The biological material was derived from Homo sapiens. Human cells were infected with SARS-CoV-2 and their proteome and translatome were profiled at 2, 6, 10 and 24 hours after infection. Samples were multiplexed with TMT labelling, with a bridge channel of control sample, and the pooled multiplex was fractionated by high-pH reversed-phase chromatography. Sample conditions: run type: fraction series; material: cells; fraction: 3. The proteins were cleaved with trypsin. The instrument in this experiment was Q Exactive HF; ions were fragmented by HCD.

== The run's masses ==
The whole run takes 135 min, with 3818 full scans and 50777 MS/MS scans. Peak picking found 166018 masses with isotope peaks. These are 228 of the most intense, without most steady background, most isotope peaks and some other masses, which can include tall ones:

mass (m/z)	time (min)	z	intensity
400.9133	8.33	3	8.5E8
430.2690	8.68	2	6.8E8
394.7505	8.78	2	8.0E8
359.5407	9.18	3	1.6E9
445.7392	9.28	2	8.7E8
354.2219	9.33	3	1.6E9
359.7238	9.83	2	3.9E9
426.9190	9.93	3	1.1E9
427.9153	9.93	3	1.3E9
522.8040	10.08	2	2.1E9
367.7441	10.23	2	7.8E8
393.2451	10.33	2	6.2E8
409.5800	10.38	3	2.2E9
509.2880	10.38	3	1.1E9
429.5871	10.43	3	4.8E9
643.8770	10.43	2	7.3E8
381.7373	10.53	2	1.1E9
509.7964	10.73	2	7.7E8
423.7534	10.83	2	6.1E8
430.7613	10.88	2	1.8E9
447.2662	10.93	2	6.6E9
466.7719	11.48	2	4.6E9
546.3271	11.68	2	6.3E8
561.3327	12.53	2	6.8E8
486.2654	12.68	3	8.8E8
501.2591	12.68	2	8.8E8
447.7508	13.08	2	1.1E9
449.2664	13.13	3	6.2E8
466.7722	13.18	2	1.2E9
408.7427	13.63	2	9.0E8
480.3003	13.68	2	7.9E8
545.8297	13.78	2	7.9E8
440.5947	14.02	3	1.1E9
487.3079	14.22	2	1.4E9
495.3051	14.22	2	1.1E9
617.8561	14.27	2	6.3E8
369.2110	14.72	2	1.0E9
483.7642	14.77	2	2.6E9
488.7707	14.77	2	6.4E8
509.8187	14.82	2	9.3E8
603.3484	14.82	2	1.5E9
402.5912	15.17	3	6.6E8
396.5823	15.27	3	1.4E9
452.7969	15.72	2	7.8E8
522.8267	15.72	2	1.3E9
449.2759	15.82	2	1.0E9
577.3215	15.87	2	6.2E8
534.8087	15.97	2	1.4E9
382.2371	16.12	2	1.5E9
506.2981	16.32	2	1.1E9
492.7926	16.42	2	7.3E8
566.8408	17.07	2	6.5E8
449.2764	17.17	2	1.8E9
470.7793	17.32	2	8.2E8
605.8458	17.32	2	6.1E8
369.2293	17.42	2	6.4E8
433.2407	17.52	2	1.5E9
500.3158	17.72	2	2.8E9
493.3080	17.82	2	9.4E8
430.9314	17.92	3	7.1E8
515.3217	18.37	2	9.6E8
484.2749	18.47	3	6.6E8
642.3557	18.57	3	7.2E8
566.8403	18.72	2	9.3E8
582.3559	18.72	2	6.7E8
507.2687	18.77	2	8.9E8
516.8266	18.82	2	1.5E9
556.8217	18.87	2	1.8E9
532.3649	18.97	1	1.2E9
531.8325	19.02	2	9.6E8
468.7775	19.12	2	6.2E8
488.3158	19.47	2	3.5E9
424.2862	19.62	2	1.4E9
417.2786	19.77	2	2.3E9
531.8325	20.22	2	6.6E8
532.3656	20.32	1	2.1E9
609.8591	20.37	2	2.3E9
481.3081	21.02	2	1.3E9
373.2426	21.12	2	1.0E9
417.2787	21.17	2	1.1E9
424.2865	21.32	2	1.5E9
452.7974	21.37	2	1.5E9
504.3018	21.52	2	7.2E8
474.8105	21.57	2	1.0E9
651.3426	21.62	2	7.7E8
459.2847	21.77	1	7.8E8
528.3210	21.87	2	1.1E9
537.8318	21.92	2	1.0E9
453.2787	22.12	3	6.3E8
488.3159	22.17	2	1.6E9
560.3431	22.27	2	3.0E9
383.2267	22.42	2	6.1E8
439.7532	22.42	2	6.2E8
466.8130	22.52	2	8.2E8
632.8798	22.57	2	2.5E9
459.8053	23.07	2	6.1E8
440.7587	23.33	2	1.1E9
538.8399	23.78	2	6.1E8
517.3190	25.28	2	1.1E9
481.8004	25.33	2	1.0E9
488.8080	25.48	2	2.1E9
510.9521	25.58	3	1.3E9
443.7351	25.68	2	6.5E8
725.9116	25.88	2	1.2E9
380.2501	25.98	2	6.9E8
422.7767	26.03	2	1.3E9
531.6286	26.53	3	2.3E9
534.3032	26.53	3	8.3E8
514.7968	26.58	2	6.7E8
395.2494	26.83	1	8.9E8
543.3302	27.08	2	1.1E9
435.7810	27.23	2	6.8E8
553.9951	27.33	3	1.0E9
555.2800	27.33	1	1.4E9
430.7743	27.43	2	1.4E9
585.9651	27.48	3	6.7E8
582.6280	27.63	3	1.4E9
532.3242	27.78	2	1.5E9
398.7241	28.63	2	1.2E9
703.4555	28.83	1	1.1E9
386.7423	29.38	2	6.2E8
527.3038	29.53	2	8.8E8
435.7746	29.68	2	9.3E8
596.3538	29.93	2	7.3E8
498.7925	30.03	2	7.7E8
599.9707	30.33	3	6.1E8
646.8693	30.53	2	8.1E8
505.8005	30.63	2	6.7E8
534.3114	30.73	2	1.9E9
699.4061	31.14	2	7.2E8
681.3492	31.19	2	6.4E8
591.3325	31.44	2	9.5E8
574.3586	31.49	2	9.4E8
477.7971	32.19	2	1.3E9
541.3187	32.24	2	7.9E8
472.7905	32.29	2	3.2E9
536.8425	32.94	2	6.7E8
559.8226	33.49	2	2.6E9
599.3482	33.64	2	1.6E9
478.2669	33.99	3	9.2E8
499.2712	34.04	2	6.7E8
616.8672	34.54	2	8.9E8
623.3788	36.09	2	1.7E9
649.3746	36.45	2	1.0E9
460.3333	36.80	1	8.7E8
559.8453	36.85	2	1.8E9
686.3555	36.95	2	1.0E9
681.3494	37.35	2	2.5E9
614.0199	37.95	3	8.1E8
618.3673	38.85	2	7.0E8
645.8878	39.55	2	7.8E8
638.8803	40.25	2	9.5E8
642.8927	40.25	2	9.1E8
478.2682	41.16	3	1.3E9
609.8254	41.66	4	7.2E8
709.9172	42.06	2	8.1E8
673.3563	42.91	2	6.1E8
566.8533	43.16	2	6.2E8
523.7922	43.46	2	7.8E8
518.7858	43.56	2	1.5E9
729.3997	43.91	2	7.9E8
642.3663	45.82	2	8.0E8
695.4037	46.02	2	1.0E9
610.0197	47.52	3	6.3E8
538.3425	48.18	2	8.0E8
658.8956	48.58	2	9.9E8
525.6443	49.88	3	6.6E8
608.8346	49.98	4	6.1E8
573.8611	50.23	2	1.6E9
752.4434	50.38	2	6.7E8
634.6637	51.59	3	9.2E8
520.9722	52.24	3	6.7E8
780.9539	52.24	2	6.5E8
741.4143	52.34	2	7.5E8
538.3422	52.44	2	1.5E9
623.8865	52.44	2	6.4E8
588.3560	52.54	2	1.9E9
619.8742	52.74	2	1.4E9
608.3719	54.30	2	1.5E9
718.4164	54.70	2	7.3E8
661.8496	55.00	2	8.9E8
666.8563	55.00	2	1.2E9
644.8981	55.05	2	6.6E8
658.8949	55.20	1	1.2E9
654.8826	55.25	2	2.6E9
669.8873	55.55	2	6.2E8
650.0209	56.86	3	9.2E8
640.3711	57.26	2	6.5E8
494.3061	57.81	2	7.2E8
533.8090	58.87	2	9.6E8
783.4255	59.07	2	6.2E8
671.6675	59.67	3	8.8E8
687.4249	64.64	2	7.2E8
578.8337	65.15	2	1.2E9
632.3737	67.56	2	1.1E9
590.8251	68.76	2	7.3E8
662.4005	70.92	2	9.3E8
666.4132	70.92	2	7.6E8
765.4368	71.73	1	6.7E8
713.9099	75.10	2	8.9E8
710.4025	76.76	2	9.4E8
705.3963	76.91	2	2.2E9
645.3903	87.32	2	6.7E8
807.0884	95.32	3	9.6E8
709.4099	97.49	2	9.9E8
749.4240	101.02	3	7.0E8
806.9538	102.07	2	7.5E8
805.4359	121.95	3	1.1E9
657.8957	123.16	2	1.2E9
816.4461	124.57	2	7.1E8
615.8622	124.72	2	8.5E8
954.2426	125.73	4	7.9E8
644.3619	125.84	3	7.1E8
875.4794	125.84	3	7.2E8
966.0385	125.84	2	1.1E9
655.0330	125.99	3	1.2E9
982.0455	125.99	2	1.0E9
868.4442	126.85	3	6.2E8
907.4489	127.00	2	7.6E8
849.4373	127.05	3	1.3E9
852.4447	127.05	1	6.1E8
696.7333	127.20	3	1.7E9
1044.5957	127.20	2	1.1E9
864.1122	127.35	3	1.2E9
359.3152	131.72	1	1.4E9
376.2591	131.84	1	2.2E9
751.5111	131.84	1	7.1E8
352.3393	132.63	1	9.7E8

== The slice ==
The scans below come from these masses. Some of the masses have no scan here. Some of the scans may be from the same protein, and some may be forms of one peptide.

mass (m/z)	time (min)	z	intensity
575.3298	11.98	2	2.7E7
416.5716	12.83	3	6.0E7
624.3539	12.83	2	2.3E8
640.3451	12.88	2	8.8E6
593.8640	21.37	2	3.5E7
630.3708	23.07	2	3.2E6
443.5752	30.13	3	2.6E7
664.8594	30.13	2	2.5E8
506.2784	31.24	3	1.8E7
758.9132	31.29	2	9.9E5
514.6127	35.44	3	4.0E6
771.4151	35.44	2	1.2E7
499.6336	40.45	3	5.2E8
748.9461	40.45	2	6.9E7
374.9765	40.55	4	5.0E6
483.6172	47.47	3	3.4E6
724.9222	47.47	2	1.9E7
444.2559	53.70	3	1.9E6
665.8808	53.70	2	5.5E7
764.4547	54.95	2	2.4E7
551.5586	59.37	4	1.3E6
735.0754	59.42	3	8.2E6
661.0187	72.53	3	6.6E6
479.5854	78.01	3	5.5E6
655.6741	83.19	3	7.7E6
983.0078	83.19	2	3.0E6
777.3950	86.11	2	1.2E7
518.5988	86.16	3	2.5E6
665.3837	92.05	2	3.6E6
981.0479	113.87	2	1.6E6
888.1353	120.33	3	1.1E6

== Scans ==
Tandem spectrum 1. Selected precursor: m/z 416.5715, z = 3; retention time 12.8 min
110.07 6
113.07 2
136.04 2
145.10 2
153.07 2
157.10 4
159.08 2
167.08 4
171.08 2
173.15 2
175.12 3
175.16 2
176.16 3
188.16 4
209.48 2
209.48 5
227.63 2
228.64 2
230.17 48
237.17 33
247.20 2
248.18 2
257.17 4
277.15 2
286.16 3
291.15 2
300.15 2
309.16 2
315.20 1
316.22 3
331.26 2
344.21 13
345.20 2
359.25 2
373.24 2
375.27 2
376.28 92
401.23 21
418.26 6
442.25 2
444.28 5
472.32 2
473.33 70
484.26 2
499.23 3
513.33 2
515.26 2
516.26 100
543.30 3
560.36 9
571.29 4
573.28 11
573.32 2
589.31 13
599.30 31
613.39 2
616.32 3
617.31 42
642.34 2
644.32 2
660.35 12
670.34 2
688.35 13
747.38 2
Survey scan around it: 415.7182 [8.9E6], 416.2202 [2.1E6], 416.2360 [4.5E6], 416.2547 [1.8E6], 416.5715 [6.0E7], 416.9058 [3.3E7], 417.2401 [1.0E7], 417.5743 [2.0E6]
What each peak is:
mz,ion
376.28,y1 +K(+229.16)
473.33,y2 +P
237.17,y2^2
560.36,y3 +S
344.21,b1 +(+229.16)-N
401.23,b2 +G
516.26,b3 +D
617.31,b4 +T
688.35,b5 +A
359.25,y1-NH3
613.39,y4-H2O
499.23,b3-NH3
599.30,b4-H2O
670.34,b5-H2O
316.22,a1
373.24,a2
589.31,a4
660.35,a5
159.08,int(AS)
230.17,cleaved tag
Peptide call: (+229.16)-NGDTASPK(+229.16) - confident, 99%

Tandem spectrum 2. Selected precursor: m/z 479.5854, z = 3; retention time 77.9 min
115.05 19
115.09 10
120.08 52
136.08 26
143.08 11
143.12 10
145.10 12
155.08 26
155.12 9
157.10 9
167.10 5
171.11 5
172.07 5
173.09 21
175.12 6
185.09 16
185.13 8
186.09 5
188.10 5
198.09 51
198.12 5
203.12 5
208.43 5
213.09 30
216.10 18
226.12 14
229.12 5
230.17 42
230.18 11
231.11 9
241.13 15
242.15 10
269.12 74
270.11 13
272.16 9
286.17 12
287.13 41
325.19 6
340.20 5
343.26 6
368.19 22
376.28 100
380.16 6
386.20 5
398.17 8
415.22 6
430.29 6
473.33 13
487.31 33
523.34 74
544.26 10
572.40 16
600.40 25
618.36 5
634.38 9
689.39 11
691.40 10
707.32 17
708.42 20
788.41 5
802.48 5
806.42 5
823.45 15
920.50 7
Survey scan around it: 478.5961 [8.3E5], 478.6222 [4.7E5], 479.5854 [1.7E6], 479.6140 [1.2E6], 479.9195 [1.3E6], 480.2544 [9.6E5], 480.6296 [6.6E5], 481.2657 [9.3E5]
What each peak is: no ion series assigned
Peptide call: not identified

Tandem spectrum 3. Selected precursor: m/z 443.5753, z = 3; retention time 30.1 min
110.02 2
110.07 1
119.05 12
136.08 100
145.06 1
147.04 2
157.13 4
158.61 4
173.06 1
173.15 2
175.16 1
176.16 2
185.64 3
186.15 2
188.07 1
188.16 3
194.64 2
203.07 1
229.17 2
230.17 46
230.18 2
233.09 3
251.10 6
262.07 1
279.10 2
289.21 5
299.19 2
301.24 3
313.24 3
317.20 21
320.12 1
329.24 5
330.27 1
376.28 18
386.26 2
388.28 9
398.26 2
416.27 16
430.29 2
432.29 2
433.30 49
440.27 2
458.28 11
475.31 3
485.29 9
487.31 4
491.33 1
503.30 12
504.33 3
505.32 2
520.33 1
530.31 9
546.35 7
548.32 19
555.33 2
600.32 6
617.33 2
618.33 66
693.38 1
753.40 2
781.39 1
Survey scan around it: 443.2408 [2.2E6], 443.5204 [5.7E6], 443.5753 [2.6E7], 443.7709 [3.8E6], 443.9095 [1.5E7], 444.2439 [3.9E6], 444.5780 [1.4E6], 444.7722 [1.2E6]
What each peak is:
mz,ion
376.28,y1 +K(+229.16)
433.30,y2 +G
548.32,y3 +D
317.20,b1 +(+229.16)-S
416.27,b2 +V
503.30,b3 +S
618.33,b4 +D
781.39,b5 +Y
530.31,y3-H2O
693.38,y4-H2O
398.26,b2-H2O
485.29,b3-H2O
600.32,b4-H2O
289.21,a1
388.28,a2
475.31,a3
753.40,a5
145.06,int(DG-CO)
173.06,int(DG)
203.07,int(SD)
251.10,int(DY-CO)
279.10,int(DY)
136.08,imm. Y
230.17,cleaved tag
Peptide call: (+229.16)-SVSDYDGK(+229.16) - confident, 99%

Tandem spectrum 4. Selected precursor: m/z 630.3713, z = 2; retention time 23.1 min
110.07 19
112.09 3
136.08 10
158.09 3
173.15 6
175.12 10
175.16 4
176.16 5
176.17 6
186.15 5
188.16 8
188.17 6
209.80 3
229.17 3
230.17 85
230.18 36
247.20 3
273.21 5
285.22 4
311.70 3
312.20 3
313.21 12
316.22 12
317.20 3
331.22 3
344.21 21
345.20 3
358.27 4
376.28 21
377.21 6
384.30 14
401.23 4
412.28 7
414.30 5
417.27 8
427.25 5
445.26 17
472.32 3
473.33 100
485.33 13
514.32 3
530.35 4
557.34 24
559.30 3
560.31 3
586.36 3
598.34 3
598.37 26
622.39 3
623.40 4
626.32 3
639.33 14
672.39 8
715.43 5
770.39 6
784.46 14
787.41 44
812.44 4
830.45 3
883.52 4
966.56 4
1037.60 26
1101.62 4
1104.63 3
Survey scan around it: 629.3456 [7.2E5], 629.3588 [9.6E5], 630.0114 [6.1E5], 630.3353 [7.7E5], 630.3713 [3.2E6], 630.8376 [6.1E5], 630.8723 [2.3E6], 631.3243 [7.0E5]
What each peak is:
mz,ion
376.28,y1 +K(+229.16)
473.33,y2 +P
344.21,b1 +(+229.16)-N
445.26,b2 +T
672.39,b4 +IN
787.41,b5 +D
427.25,b2-H2O
770.39,b5-NH3
316.22,a1
417.27,a2
530.35,a3
230.17,cleaved tag
Peptide call: (+229.16)-NTINDPK(+229.16) - probable, 95%

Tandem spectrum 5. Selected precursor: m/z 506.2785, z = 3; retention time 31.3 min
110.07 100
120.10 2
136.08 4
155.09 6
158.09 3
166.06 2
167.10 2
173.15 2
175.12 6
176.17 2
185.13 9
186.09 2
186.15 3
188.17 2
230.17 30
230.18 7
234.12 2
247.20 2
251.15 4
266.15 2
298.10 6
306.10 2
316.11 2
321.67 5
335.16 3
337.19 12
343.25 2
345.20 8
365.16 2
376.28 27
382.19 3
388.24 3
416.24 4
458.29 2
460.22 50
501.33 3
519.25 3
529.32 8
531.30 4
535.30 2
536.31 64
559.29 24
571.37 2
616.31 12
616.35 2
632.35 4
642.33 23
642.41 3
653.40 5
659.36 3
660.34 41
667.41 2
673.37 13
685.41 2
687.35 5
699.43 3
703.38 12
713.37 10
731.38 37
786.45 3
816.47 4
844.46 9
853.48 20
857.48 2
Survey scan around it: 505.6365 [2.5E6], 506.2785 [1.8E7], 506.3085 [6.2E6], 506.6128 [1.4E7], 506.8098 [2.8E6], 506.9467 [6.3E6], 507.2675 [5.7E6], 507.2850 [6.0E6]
What each peak is:
mz,ion
376.28,y1 +K(+229.16)
536.31,y2 +C(+57.02)
673.37,y3 +H
337.19,y3^2
786.45,y4 +L
857.48,y5 +A
345.20,b1 +(+229.16)-D
460.22,b2 +D
559.29,b3 +V
660.34,b4 +T
731.38,b5 +A
844.46,b6 +L
642.33,b4-H2O
713.37,b5-H2O
531.30,a3
632.35,a4
703.38,a5
816.47,a6
185.13,int(AL)
251.15,int(LH)
298.10,int(HC(+57.02))
110.07,imm. H
230.17,cleaved tag
Peptide call: (+229.16)-DDVTALHC(+57.02)K(+229.16) - confident, 99%

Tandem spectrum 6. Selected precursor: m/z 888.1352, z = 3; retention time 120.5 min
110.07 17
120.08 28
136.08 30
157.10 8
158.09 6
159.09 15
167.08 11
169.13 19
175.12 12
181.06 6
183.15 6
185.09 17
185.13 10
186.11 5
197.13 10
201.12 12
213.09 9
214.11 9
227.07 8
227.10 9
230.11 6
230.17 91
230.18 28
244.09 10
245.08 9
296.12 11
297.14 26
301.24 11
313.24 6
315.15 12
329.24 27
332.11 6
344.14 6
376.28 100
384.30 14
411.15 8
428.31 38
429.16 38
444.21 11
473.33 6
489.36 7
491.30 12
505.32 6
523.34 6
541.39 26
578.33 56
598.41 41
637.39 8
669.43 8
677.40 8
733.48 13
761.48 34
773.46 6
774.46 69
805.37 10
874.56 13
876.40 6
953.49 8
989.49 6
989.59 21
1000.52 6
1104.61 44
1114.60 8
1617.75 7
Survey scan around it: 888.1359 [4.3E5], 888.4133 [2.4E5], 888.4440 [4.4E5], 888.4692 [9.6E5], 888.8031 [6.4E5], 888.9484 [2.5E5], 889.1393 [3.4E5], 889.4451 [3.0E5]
What each peak is:
mz,ion
376.28,y1 +K(+229.16)
491.30,y2 +D
578.33,y3 +S
677.40,y4 +V
774.46,y5 +P
329.24,b1 +(+229.16)-V
428.31,b2 +V
541.39,b3 +L
598.41,b4 +G
761.48,b5 +Y
874.56,b6 +L
989.59,b7 +D
1104.61,b8 +D
1000.52,y7-NH3
301.24,a1
733.48,a5
157.10,int(PS-CO)
167.08,int(PS-H2O)
169.13,int(PV-CO)
185.09,int(PS)
197.13,int(PV)
213.09,int(DP)
227.07,int(ED-H2O)
244.09,int(QD)
245.08,int(ED)
332.11,int(SED)
344.14,int(LDD)
429.16,int(DPSE)
136.08,imm. Y
230.17,cleaved tag
Peptide call: (+229.16)-VVLGYLDDPSEDIQDPVSDK(+229.16) - confident, 99%

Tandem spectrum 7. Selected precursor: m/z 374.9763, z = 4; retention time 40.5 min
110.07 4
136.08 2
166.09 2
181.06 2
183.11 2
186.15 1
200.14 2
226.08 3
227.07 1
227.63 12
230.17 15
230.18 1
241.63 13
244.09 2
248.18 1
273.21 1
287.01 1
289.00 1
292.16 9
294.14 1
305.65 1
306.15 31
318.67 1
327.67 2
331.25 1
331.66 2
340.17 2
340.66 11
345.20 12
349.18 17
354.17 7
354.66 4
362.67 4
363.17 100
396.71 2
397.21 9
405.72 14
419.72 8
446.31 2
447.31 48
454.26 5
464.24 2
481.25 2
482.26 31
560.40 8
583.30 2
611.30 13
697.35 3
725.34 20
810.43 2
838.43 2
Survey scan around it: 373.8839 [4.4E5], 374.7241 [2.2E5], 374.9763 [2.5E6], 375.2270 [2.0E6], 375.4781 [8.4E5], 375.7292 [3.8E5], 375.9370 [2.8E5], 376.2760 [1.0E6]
What each peak is:
mz,ion
447.31,y2 +AK(+229.16)
560.40,y3 +I
345.20,b1 +(+229.16)-D
482.26,b2 +H
241.63,b2^2
611.30,b3 +E
306.15,b3^2
725.34,b4 +N
363.17,b4^2
838.43,b5 +I
419.72,b5^2
464.24,b2-H2O
354.17,b4-H2O^2
354.66,b4-NH3^2
454.26,a2
583.30,a3
697.35,a4
810.43,a5
226.08,int(EN-H2O)
244.09,int(EN)
110.07,imm. H
230.17,cleaved tag
Peptide call: (+229.16)-DHENIVIAK(+229.16) - confident, 99%

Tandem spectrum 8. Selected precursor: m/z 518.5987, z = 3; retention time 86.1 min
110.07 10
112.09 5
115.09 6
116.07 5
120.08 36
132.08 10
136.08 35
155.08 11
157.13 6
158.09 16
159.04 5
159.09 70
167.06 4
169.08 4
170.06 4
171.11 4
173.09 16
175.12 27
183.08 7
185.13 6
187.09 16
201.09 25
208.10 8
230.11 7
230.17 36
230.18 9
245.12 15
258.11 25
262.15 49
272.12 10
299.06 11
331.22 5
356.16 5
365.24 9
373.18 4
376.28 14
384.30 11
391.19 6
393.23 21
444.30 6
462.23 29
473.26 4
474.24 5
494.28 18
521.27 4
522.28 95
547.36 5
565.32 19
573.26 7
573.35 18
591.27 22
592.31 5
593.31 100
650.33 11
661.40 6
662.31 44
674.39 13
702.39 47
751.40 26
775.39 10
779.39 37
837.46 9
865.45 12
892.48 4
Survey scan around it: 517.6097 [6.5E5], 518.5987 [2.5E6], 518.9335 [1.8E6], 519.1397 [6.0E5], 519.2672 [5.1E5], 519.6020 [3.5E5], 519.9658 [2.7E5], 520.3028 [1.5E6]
What each peak is:
mz,ion
175.12,y1 +R
262.15,y2 +S
391.19,y3 +E
462.23,y4 +A
591.27,y5 +E
662.31,y6 +A
775.39,y7 +L
393.23,b1 +(+229.16)-Y
522.28,b2 +E
593.31,b3 +A
779.39,b4 +W
892.48,b5 +L
158.09,y1-NH3
245.12,y2-NH3
373.18,y3-H2O
573.26,y5-H2O
365.24,a1
494.28,a2
565.32,a3
751.40,a4
157.13,int(LA-CO)
173.09,int(EA-CO)
183.08,int(EA-H2O)
185.13,int(LA)
201.09,int(EA)
272.12,int(AEA)
112.09,imm. R-NH3
136.08,imm. Y
159.09,imm. W
230.17,cleaved tag
Peptide call: (+229.16)-YEAWLAEAESR - confident, 99%

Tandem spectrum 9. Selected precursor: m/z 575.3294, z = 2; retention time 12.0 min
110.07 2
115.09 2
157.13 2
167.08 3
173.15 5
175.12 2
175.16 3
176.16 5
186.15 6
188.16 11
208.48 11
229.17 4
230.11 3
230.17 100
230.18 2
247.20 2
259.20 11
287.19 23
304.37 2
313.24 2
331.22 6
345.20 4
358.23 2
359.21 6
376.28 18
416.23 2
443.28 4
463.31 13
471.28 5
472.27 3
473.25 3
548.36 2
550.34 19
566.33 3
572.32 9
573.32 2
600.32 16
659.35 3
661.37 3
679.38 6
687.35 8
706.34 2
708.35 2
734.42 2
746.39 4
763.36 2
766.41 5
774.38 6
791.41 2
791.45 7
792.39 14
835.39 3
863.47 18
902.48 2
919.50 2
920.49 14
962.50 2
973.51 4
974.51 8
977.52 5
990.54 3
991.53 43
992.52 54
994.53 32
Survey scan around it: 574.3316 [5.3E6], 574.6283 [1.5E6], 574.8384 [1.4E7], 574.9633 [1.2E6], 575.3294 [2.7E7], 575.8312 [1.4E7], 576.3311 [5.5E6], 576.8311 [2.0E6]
What each peak is:
mz,ion
376.28,y1 +K(+229.16)
463.31,y2 +S
550.34,y3 +S
679.38,y4 +E
766.41,y5 +S
863.47,y6 +P
287.19,b1 +(+229.16)-G
471.28,b3 +PS
600.32,b4 +E
687.35,b5 +S
774.38,b6 +S
661.37,y4-H2O
259.20,a1
443.28,a3
572.32,a4
659.35,a5
746.39,a6
566.33,precursor-H2O^2
230.17,cleaved tag
Peptide call: (+229.16)-GPSESSK(+229.16) - confident, 99%

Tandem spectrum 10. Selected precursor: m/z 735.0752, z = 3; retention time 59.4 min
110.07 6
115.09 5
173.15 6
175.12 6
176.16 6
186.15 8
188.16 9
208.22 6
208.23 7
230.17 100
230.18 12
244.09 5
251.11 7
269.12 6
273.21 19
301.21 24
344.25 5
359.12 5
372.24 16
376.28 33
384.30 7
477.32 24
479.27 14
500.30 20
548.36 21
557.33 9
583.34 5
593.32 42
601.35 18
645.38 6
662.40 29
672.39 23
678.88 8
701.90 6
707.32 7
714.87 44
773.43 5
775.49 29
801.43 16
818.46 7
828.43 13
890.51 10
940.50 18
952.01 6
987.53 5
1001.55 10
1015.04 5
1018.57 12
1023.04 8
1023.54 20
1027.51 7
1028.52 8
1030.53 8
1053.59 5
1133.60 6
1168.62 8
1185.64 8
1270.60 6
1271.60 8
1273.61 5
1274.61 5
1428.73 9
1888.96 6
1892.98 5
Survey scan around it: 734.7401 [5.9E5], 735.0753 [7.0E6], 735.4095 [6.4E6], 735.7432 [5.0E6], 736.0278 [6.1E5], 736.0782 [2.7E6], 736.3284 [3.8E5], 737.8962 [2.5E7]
What each peak is:
mz,ion
376.28,y1 +K(+229.16)
477.32,y2 +T
548.36,y3 +A
662.40,y4 +N
775.49,y5 +I
890.51,y6 +D
1018.57,y7 +Q
1133.60,y8 +D
701.90,y10^2 +RL
952.01,y15^2
301.21,b1 +(+229.16)-A
372.24,b2 +A
500.30,b3 +Q
601.35,b4 +T
672.39,b5 +A
801.43,b6 +E
479.27,b7^2 +R
1185.64,b9 +LD
593.32,b9^2
1428.73,b11 +QD
714.87,b11^2
828.43,b13^2 +IN
645.38,y4-NH3
1001.55,y7-NH3
583.34,b4-H2O
940.50,b7-NH3
1053.59,b8-NH3
1168.62,b9-NH3
273.21,a1
344.25,a2
773.43,a6
244.09,int(DQ)
359.12,int(DQD)
230.17,cleaved tag
Peptide call: (+229.16)-AAQTAERLDQDINATK(+229.16) - confident, 99%

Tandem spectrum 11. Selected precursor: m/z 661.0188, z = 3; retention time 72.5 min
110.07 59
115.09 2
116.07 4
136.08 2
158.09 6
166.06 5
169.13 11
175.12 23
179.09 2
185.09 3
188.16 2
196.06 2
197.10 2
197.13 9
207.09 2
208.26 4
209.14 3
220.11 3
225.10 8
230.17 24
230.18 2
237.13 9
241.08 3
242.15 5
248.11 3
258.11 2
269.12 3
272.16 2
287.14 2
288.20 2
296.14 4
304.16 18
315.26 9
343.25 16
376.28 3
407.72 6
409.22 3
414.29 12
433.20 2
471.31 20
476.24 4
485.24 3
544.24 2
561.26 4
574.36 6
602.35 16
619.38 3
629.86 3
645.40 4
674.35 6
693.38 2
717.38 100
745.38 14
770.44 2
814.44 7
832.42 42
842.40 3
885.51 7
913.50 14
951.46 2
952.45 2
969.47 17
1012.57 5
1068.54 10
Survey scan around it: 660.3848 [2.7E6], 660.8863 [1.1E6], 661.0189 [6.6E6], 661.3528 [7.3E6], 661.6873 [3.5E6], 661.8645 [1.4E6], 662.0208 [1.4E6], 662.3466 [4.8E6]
What each peak is:
mz,ion
175.12,y1 +R
304.16,y2 +E
433.20,y3 +E
561.26,y4 +Q
674.35,y5 +L
745.38,y6 +A
832.42,y7 +S
969.47,y8 +H
485.24,y8^2
1068.54,y9 +V
343.25,b1 +(+229.16)-I
414.29,b2 +A
471.31,b3 +G
602.35,b4 +M
717.38,b5 +D
814.44,b6 +P
913.50,b7 +V
1012.57,b8 +V
158.09,y1-NH3
287.14,y2-NH3
544.24,y4-NH3
951.46,y8-H2O
952.45,y8-NH3
476.24,y8-H2O^2
315.26,a1
574.36,a4
885.51,a7
169.13,int(PV-CO)
197.10,int(HS-CO)
197.13,int(PV)
207.09,int(HS-H2O)
209.14,int(VH-CO)
225.10,int(HS)
237.13,int(VH)
242.15,int(LQ)
258.11,int(QE)
272.16,int(SAL)
296.14,int(HSA)
409.22,int(HSAL)
110.07,imm. H
230.17,cleaved tag
Peptide call: (+229.16)-IAGMDPVVHSALQEER - confident, 99%

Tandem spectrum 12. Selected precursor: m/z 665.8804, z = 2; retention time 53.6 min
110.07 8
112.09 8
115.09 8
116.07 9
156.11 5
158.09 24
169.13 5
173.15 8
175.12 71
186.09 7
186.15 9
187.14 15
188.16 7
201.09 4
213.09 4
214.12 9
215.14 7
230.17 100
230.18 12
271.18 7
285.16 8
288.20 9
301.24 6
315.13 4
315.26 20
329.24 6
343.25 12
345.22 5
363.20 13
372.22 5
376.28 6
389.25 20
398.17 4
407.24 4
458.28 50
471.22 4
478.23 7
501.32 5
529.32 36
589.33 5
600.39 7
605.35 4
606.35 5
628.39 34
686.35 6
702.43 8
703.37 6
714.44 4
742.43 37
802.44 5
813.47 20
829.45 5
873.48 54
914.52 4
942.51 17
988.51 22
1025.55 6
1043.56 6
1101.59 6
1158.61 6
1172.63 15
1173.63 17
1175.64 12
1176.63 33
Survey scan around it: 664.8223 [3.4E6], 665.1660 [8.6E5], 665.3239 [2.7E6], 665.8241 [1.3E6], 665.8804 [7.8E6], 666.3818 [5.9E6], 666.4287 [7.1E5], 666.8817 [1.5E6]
What each peak is:
mz,ion
175.12,y1 +R
288.20,y2 +I
389.25,y3 +T
589.33,y5 +AE
703.37,y6 +N
802.44,y7 +V
873.48,y8 +A
988.51,y9 +D
343.25,b1 +(+229.16)-I
458.28,b2 +D
529.32,b3 +A
628.39,b4 +V
742.43,b5 +N
813.47,b6 +A
942.51,b7 +E
1043.56,b8 +T
158.09,y1-NH3
271.18,y2-NH3
372.22,y3-NH3
686.35,y6-NH3
1025.55,b8-H2O
315.26,a1
501.32,a3
600.39,a4
714.44,a5
914.52,a7
186.09,int(NA)
187.14,int(TI-CO)
201.09,int(AE)
214.12,int(VN)
215.14,int(TI)
285.16,int(AVN)
315.13,int(NAE)
112.09,imm. R-NH3
230.17,cleaved tag
Peptide call: (+229.16)-IDAVNAETIR - confident, 99%

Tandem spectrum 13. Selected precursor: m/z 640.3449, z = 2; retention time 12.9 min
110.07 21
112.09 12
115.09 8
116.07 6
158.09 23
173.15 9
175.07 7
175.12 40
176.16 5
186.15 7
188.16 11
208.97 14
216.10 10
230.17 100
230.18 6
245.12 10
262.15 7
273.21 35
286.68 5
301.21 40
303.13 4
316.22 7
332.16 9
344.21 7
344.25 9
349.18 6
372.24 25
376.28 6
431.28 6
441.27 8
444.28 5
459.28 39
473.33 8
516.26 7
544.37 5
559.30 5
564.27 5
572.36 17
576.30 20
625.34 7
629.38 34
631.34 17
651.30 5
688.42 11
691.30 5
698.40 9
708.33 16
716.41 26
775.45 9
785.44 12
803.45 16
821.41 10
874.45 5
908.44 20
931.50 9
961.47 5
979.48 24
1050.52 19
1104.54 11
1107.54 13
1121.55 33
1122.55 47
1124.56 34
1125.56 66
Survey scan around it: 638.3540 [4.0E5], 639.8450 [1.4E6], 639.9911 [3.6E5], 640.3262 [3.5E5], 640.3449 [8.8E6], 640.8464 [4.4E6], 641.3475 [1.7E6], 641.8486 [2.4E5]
What each peak is:
mz,ion
175.12,y1 +R
262.15,y2 +S
349.18,y3 +S
564.27,y5 +SQ
651.30,y6 +S
708.33,y7 +G
821.41,y8 +L
908.44,y9 +S
979.48,y10 +A
301.21,b1 +(+229.16)-A
372.24,b2 +A
459.28,b3 +S
572.36,b4 +L
629.38,b5 +G
716.41,b6 +S
803.45,b7 +S
931.50,b8 +Q
158.09,y1-NH3
245.12,y2-NH3
332.16,y3-NH3
691.30,y7-NH3
961.47,y10-H2O
441.27,b3-H2O
698.40,b6-H2O
785.44,b7-H2O
273.21,a1
344.25,a2
431.28,a3
544.37,a4
688.42,a6
775.45,a7
631.34,precursor-H2O^2
175.07,int(SS)
216.10,int(SQ)
303.13,int(SSQ)
112.09,imm. R-NH3
230.17,cleaved tag
Peptide call: (+229.16)-AASLGSSQSSR - confident, 99%

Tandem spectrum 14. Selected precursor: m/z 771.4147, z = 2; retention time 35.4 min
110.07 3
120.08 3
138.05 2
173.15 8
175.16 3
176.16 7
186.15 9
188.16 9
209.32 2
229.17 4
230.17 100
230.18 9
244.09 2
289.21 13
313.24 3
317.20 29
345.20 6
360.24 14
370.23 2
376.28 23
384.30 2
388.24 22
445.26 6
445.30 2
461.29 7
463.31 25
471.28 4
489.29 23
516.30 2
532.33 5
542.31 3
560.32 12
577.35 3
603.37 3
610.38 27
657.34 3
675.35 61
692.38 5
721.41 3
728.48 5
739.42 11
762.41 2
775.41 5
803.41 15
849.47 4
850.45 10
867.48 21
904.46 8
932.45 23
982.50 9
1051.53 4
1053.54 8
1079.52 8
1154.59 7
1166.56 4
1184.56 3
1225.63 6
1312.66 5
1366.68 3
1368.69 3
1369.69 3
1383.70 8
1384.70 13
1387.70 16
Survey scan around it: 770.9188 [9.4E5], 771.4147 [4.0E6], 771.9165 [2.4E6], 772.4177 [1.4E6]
What each peak is:
mz,ion
376.28,y1 +K(+229.16)
463.31,y2 +S
610.38,y3 +F
739.42,y4 +E
867.48,y5 +Q
982.50,y6 +D
1053.54,y7 +A
1154.59,y8 +T
1225.63,y9 +A
317.20,b1 +(+229.16)-S
388.24,b2 +A
489.29,b3 +T
560.32,b4 +A
675.35,b5 +D
803.41,b6 +Q
932.45,b7 +E
1079.52,b8 +F
1166.56,b9 +S
445.30,y2-H2O
721.41,y4-H2O
849.47,y5-H2O
850.45,y5-NH3
370.23,b2-H2O
471.28,b3-H2O
542.31,b4-H2O
657.34,b5-H2O
289.21,a1
360.24,a2
461.29,a3
532.33,a4
775.41,a6
904.46,a7
1051.53,a8
762.41,precursor-H2O^2
244.09,int(DQ)
120.08,imm. F
230.17,cleaved tag
Peptide call: (+229.16)-SATADQEFSK(+229.16) - confident, 99%

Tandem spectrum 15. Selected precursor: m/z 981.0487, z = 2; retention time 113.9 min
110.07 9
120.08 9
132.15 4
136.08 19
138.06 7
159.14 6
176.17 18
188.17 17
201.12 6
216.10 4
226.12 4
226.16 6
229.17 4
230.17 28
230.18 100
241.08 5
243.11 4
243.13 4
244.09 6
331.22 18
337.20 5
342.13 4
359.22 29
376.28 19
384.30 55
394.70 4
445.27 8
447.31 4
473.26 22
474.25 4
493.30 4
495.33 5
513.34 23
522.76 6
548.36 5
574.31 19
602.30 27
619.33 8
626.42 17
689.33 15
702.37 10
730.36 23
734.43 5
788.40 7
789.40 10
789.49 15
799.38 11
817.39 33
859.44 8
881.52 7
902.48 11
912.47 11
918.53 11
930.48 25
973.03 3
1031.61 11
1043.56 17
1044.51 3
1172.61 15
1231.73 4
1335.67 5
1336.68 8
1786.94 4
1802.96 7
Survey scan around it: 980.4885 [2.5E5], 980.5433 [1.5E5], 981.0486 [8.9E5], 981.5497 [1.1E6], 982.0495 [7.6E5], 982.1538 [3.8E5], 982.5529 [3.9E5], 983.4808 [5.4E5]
What each peak is: no ion series assigned
Peptide call: unidentified

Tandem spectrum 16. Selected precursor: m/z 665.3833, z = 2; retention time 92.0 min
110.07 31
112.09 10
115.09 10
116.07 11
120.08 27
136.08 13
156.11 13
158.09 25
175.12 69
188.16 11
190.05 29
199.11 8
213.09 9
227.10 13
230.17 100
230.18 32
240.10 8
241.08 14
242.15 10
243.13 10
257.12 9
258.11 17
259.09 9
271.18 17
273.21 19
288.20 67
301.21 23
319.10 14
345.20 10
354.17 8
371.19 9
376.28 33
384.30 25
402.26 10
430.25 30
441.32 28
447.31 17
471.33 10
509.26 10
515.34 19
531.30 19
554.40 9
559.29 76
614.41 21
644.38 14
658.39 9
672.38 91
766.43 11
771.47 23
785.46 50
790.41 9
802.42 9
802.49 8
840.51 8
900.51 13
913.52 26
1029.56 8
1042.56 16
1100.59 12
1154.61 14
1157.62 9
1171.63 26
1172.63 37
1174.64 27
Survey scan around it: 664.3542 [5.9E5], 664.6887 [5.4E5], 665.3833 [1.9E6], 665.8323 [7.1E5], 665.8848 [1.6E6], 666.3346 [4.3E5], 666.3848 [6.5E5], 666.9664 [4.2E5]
What each peak is:
mz,ion
175.12,y1 +R
288.20,y2 +L
658.39,y5 +LQE
771.47,y6 +L
900.51,y7 +E
1029.56,y8 +E
301.21,b1 +(+229.16)-A
430.25,b2 +E
559.29,b3 +E
672.38,b4 +L
785.46,b5 +L
913.52,b6 +Q
1042.56,b7 +E
158.09,y1-NH3
271.18,y2-NH3
273.21,a1
402.26,a2
531.30,a3
644.38,a4
240.10,int(QE-H2O)
241.08,int(EE-H2O)
242.15,int(LQ)
243.13,int(EL)
258.11,int(QE)
259.09,int(EE)
371.19,int(LQE)
112.09,imm. R-NH3
230.17,cleaved tag
Peptide call: (+229.16)-AEELLQELR - confident, 99%

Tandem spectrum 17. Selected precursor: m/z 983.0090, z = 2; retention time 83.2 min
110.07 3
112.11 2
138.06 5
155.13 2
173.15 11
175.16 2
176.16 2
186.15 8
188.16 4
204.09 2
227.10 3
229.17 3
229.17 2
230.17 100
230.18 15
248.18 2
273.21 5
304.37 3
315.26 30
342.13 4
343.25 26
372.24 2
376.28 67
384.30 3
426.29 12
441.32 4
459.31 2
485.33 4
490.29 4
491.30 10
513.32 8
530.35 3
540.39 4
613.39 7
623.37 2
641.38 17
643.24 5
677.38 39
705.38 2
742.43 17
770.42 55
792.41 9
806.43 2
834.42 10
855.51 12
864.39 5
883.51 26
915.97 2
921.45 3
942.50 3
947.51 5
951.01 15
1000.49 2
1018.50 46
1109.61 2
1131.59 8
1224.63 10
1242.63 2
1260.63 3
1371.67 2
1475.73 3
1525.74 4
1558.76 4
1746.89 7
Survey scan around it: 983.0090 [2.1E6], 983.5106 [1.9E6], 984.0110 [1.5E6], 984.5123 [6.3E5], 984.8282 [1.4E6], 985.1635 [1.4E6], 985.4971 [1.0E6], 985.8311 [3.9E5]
What each peak is:
mz,ion
376.28,y1 +K(+229.16)
491.30,y2 +D
677.38,y3 +W
792.41,y4 +D
921.45,y5 +E
1018.50,y6 +P
1131.59,y7 +L
1260.63,y8 +E
1475.73,y10 +SQ
343.25,b1 +(+229.16)-L
490.29,b2 +M(+15.99)
705.38,b4 +SQ
834.42,b5 +E
947.51,b6 +L
1000.49,y6-H2O
1242.63,y8-H2O
1371.67,y9-NH3
1558.76,y11-CH4SO
426.29,b2-CH4SO
513.32,b3-CH4SO
641.38,b4-CH4SO
770.42,b5-CH4SO
883.51,b6-CH4SO
1109.61,b8-CH4SO
1224.63,b9-CH4SO
1525.74,b11-CH4SO
315.26,a1
806.43,a5
951.01,precursor-CH4SO^2
342.13,int(PED)
643.24,int(PEDWD)
230.17,cleaved tag
Peptide call: (+229.16)-LM(+15.99)SQELPEDWDK(+229.16) - confident, 99%

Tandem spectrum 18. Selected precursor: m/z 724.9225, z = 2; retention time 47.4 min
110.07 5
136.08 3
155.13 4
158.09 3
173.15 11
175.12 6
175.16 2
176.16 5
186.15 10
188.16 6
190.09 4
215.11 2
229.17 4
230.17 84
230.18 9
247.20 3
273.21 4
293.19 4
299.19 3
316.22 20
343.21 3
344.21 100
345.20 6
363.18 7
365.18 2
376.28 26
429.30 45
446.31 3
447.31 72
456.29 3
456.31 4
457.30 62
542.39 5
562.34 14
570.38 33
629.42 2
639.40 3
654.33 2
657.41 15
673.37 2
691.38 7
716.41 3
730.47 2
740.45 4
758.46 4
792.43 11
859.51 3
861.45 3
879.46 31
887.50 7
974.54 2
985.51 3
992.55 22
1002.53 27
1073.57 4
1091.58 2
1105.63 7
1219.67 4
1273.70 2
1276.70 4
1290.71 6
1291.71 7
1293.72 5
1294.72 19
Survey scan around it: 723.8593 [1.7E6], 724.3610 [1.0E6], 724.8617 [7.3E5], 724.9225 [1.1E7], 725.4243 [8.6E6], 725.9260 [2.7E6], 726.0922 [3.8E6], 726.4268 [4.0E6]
What each peak is:
mz,ion
376.28,y1 +K(+229.16)
447.31,y2 +A
562.34,y3 +D
691.38,y4 +E
792.43,y5 +T
879.46,y6 +S
992.55,y7 +I
1105.63,y8 +I
344.21,b1 +(+229.16)-N
457.30,b2 +I
570.38,b3 +I
657.41,b4 +S
758.46,b5 +T
887.50,b6 +E
1002.53,b7 +D
1073.57,b8 +A
673.37,y4-H2O
861.45,y6-H2O
974.54,y7-H2O
639.40,b4-H2O
740.45,b5-H2O
985.51,b7-NH3
316.22,a1
429.30,a2
542.39,a3
629.42,a4
730.47,a5
859.51,a6
716.41,precursor-NH3^2
230.17,cleaved tag
Peptide call: (+229.16)-NIISTEDAK(+229.16) - confident, 99%

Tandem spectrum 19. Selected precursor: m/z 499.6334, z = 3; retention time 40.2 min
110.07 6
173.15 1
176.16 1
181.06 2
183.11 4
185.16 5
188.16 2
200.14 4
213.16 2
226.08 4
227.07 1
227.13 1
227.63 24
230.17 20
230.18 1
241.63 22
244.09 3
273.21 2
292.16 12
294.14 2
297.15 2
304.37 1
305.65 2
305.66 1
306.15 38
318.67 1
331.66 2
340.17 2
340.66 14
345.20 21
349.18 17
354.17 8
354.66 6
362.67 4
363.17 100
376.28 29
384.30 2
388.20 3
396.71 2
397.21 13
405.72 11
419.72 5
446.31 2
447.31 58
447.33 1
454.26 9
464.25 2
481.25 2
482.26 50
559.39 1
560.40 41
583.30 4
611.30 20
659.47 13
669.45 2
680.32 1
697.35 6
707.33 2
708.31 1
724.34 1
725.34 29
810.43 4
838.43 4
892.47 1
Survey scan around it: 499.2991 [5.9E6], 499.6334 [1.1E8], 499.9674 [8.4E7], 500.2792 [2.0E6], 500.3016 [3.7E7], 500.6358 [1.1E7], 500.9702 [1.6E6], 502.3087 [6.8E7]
The same neutral mass as scan 7, in a different charge state and at about the same time. Shared peaks include that scan's b3, b3^2, b4, b4^2, b5, b5^2, y2 and y3.
What each peak is:
mz,ion
376.28,y1 +K(+229.16)
447.31,y2 +A
560.40,y3 +I
659.47,y4 +V
345.20,b1 +(+229.16)-D
482.26,b2 +H
241.63,b2^2
611.30,b3 +E
306.15,b3^2
725.34,b4 +N
363.17,b4^2
838.43,b5 +I
419.72,b5^2
464.25,b2-H2O
297.15,b3-H2O^2
707.33,b4-H2O
708.31,b4-NH3
354.17,b4-H2O^2
354.66,b4-NH3^2
454.26,a2
583.30,a3
697.35,a4
810.43,a5
185.16,int(IV-CO)
213.16,int(IV)
226.08,int(EN-H2O)
244.09,int(EN)
110.07,imm. H
230.17,cleaved tag
Peptide call: (+229.16)-DHENIVIAK(+229.16) - confident, 99%

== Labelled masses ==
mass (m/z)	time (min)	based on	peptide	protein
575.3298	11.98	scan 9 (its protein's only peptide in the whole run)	(+229.16)-GPSESSK(+229.16)	DTD1 (rests on one peptide)
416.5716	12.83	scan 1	(+229.16)-NGDTASPK(+229.16)	P4HB
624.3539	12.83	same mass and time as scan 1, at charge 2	(+229.16)-NGDTASPK(+229.16)	P4HB
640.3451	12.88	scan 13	(+229.16)-AASLGSSQSSR	CAST
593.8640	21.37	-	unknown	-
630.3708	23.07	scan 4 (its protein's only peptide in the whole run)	(+229.16)-NTINDPK(+229.16)	KANK1 (rests on one peptide)
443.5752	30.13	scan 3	(+229.16)-SVSDYDGK(+229.16)	P4HB
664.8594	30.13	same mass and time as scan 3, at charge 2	(+229.16)-SVSDYDGK(+229.16)	P4HB
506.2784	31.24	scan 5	(+229.16)-DDVTALHC(+57.02)K(+229.16)	SRP72
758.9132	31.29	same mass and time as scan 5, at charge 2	(+229.16)-DDVTALHC(+57.02)K(+229.16)	SRP72
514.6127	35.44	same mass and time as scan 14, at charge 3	(+229.16)-SATADQEFSK(+229.16)	PANK4
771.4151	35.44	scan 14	(+229.16)-SATADQEFSK(+229.16)	PANK4
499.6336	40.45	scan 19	(+229.16)-DHENIVIAK(+229.16)	P4HB
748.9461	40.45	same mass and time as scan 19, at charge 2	(+229.16)-DHENIVIAK(+229.16)	P4HB
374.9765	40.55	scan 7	(+229.16)-DHENIVIAK(+229.16)	P4HB
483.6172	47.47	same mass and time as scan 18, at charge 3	(+229.16)-NIISTEDAK(+229.16)	C9orf78
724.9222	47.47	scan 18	(+229.16)-NIISTEDAK(+229.16)	C9orf78
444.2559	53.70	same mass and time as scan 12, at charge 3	(+229.16)-IDAVNAETIR	PMPCB
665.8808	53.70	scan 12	(+229.16)-IDAVNAETIR	PMPCB
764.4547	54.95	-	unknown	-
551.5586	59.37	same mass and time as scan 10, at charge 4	(+229.16)-AAQTAERLDQDINATK(+229.16)	TRIP10
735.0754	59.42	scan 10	(+229.16)-AAQTAERLDQDINATK(+229.16)	TRIP10
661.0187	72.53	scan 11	(+229.16)-IAGMDPVVHSALQEER	PANK4
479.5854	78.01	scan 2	unknown	-
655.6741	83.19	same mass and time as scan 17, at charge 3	(+229.16)-LM(+15.99)SQELPEDWDK(+229.16)	P4HB
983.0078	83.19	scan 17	(+229.16)-LM(+15.99)SQELPEDWDK(+229.16)	P4HB
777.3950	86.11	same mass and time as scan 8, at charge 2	(+229.16)-YEAWLAEAESR	TRIP10
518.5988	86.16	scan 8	(+229.16)-YEAWLAEAESR	TRIP10
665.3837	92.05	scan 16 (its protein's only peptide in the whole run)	(+229.16)-AEELLQELR	PPFIBP2 (rests on one peptide)
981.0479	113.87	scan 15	unknown	-
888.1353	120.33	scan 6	(+229.16)-VVLGYLDDPSEDIQDPVSDK(+229.16)	PLD1

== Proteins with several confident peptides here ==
- Scans 1, 3, 7, 17 and 19: 4 peptides of Protein disulfide-isomerase (P4HB, P07237). These scans cover residues 107-114, 264-271, 355-366 and 416-424 of its 508 residues.
- Scans 8 and 10: 2 peptides of Cdc42-interacting protein 4 (TRIP10, Q15642). These scans cover residues 151-166 and 464-474 of its 601 residues.
- Scans 11 and 14: 2 peptides of 4'-phosphopantetheine phosphatase (PANK4, Q9NVE7). These scans cover residues 279-288 and 672-687 of its 773 residues.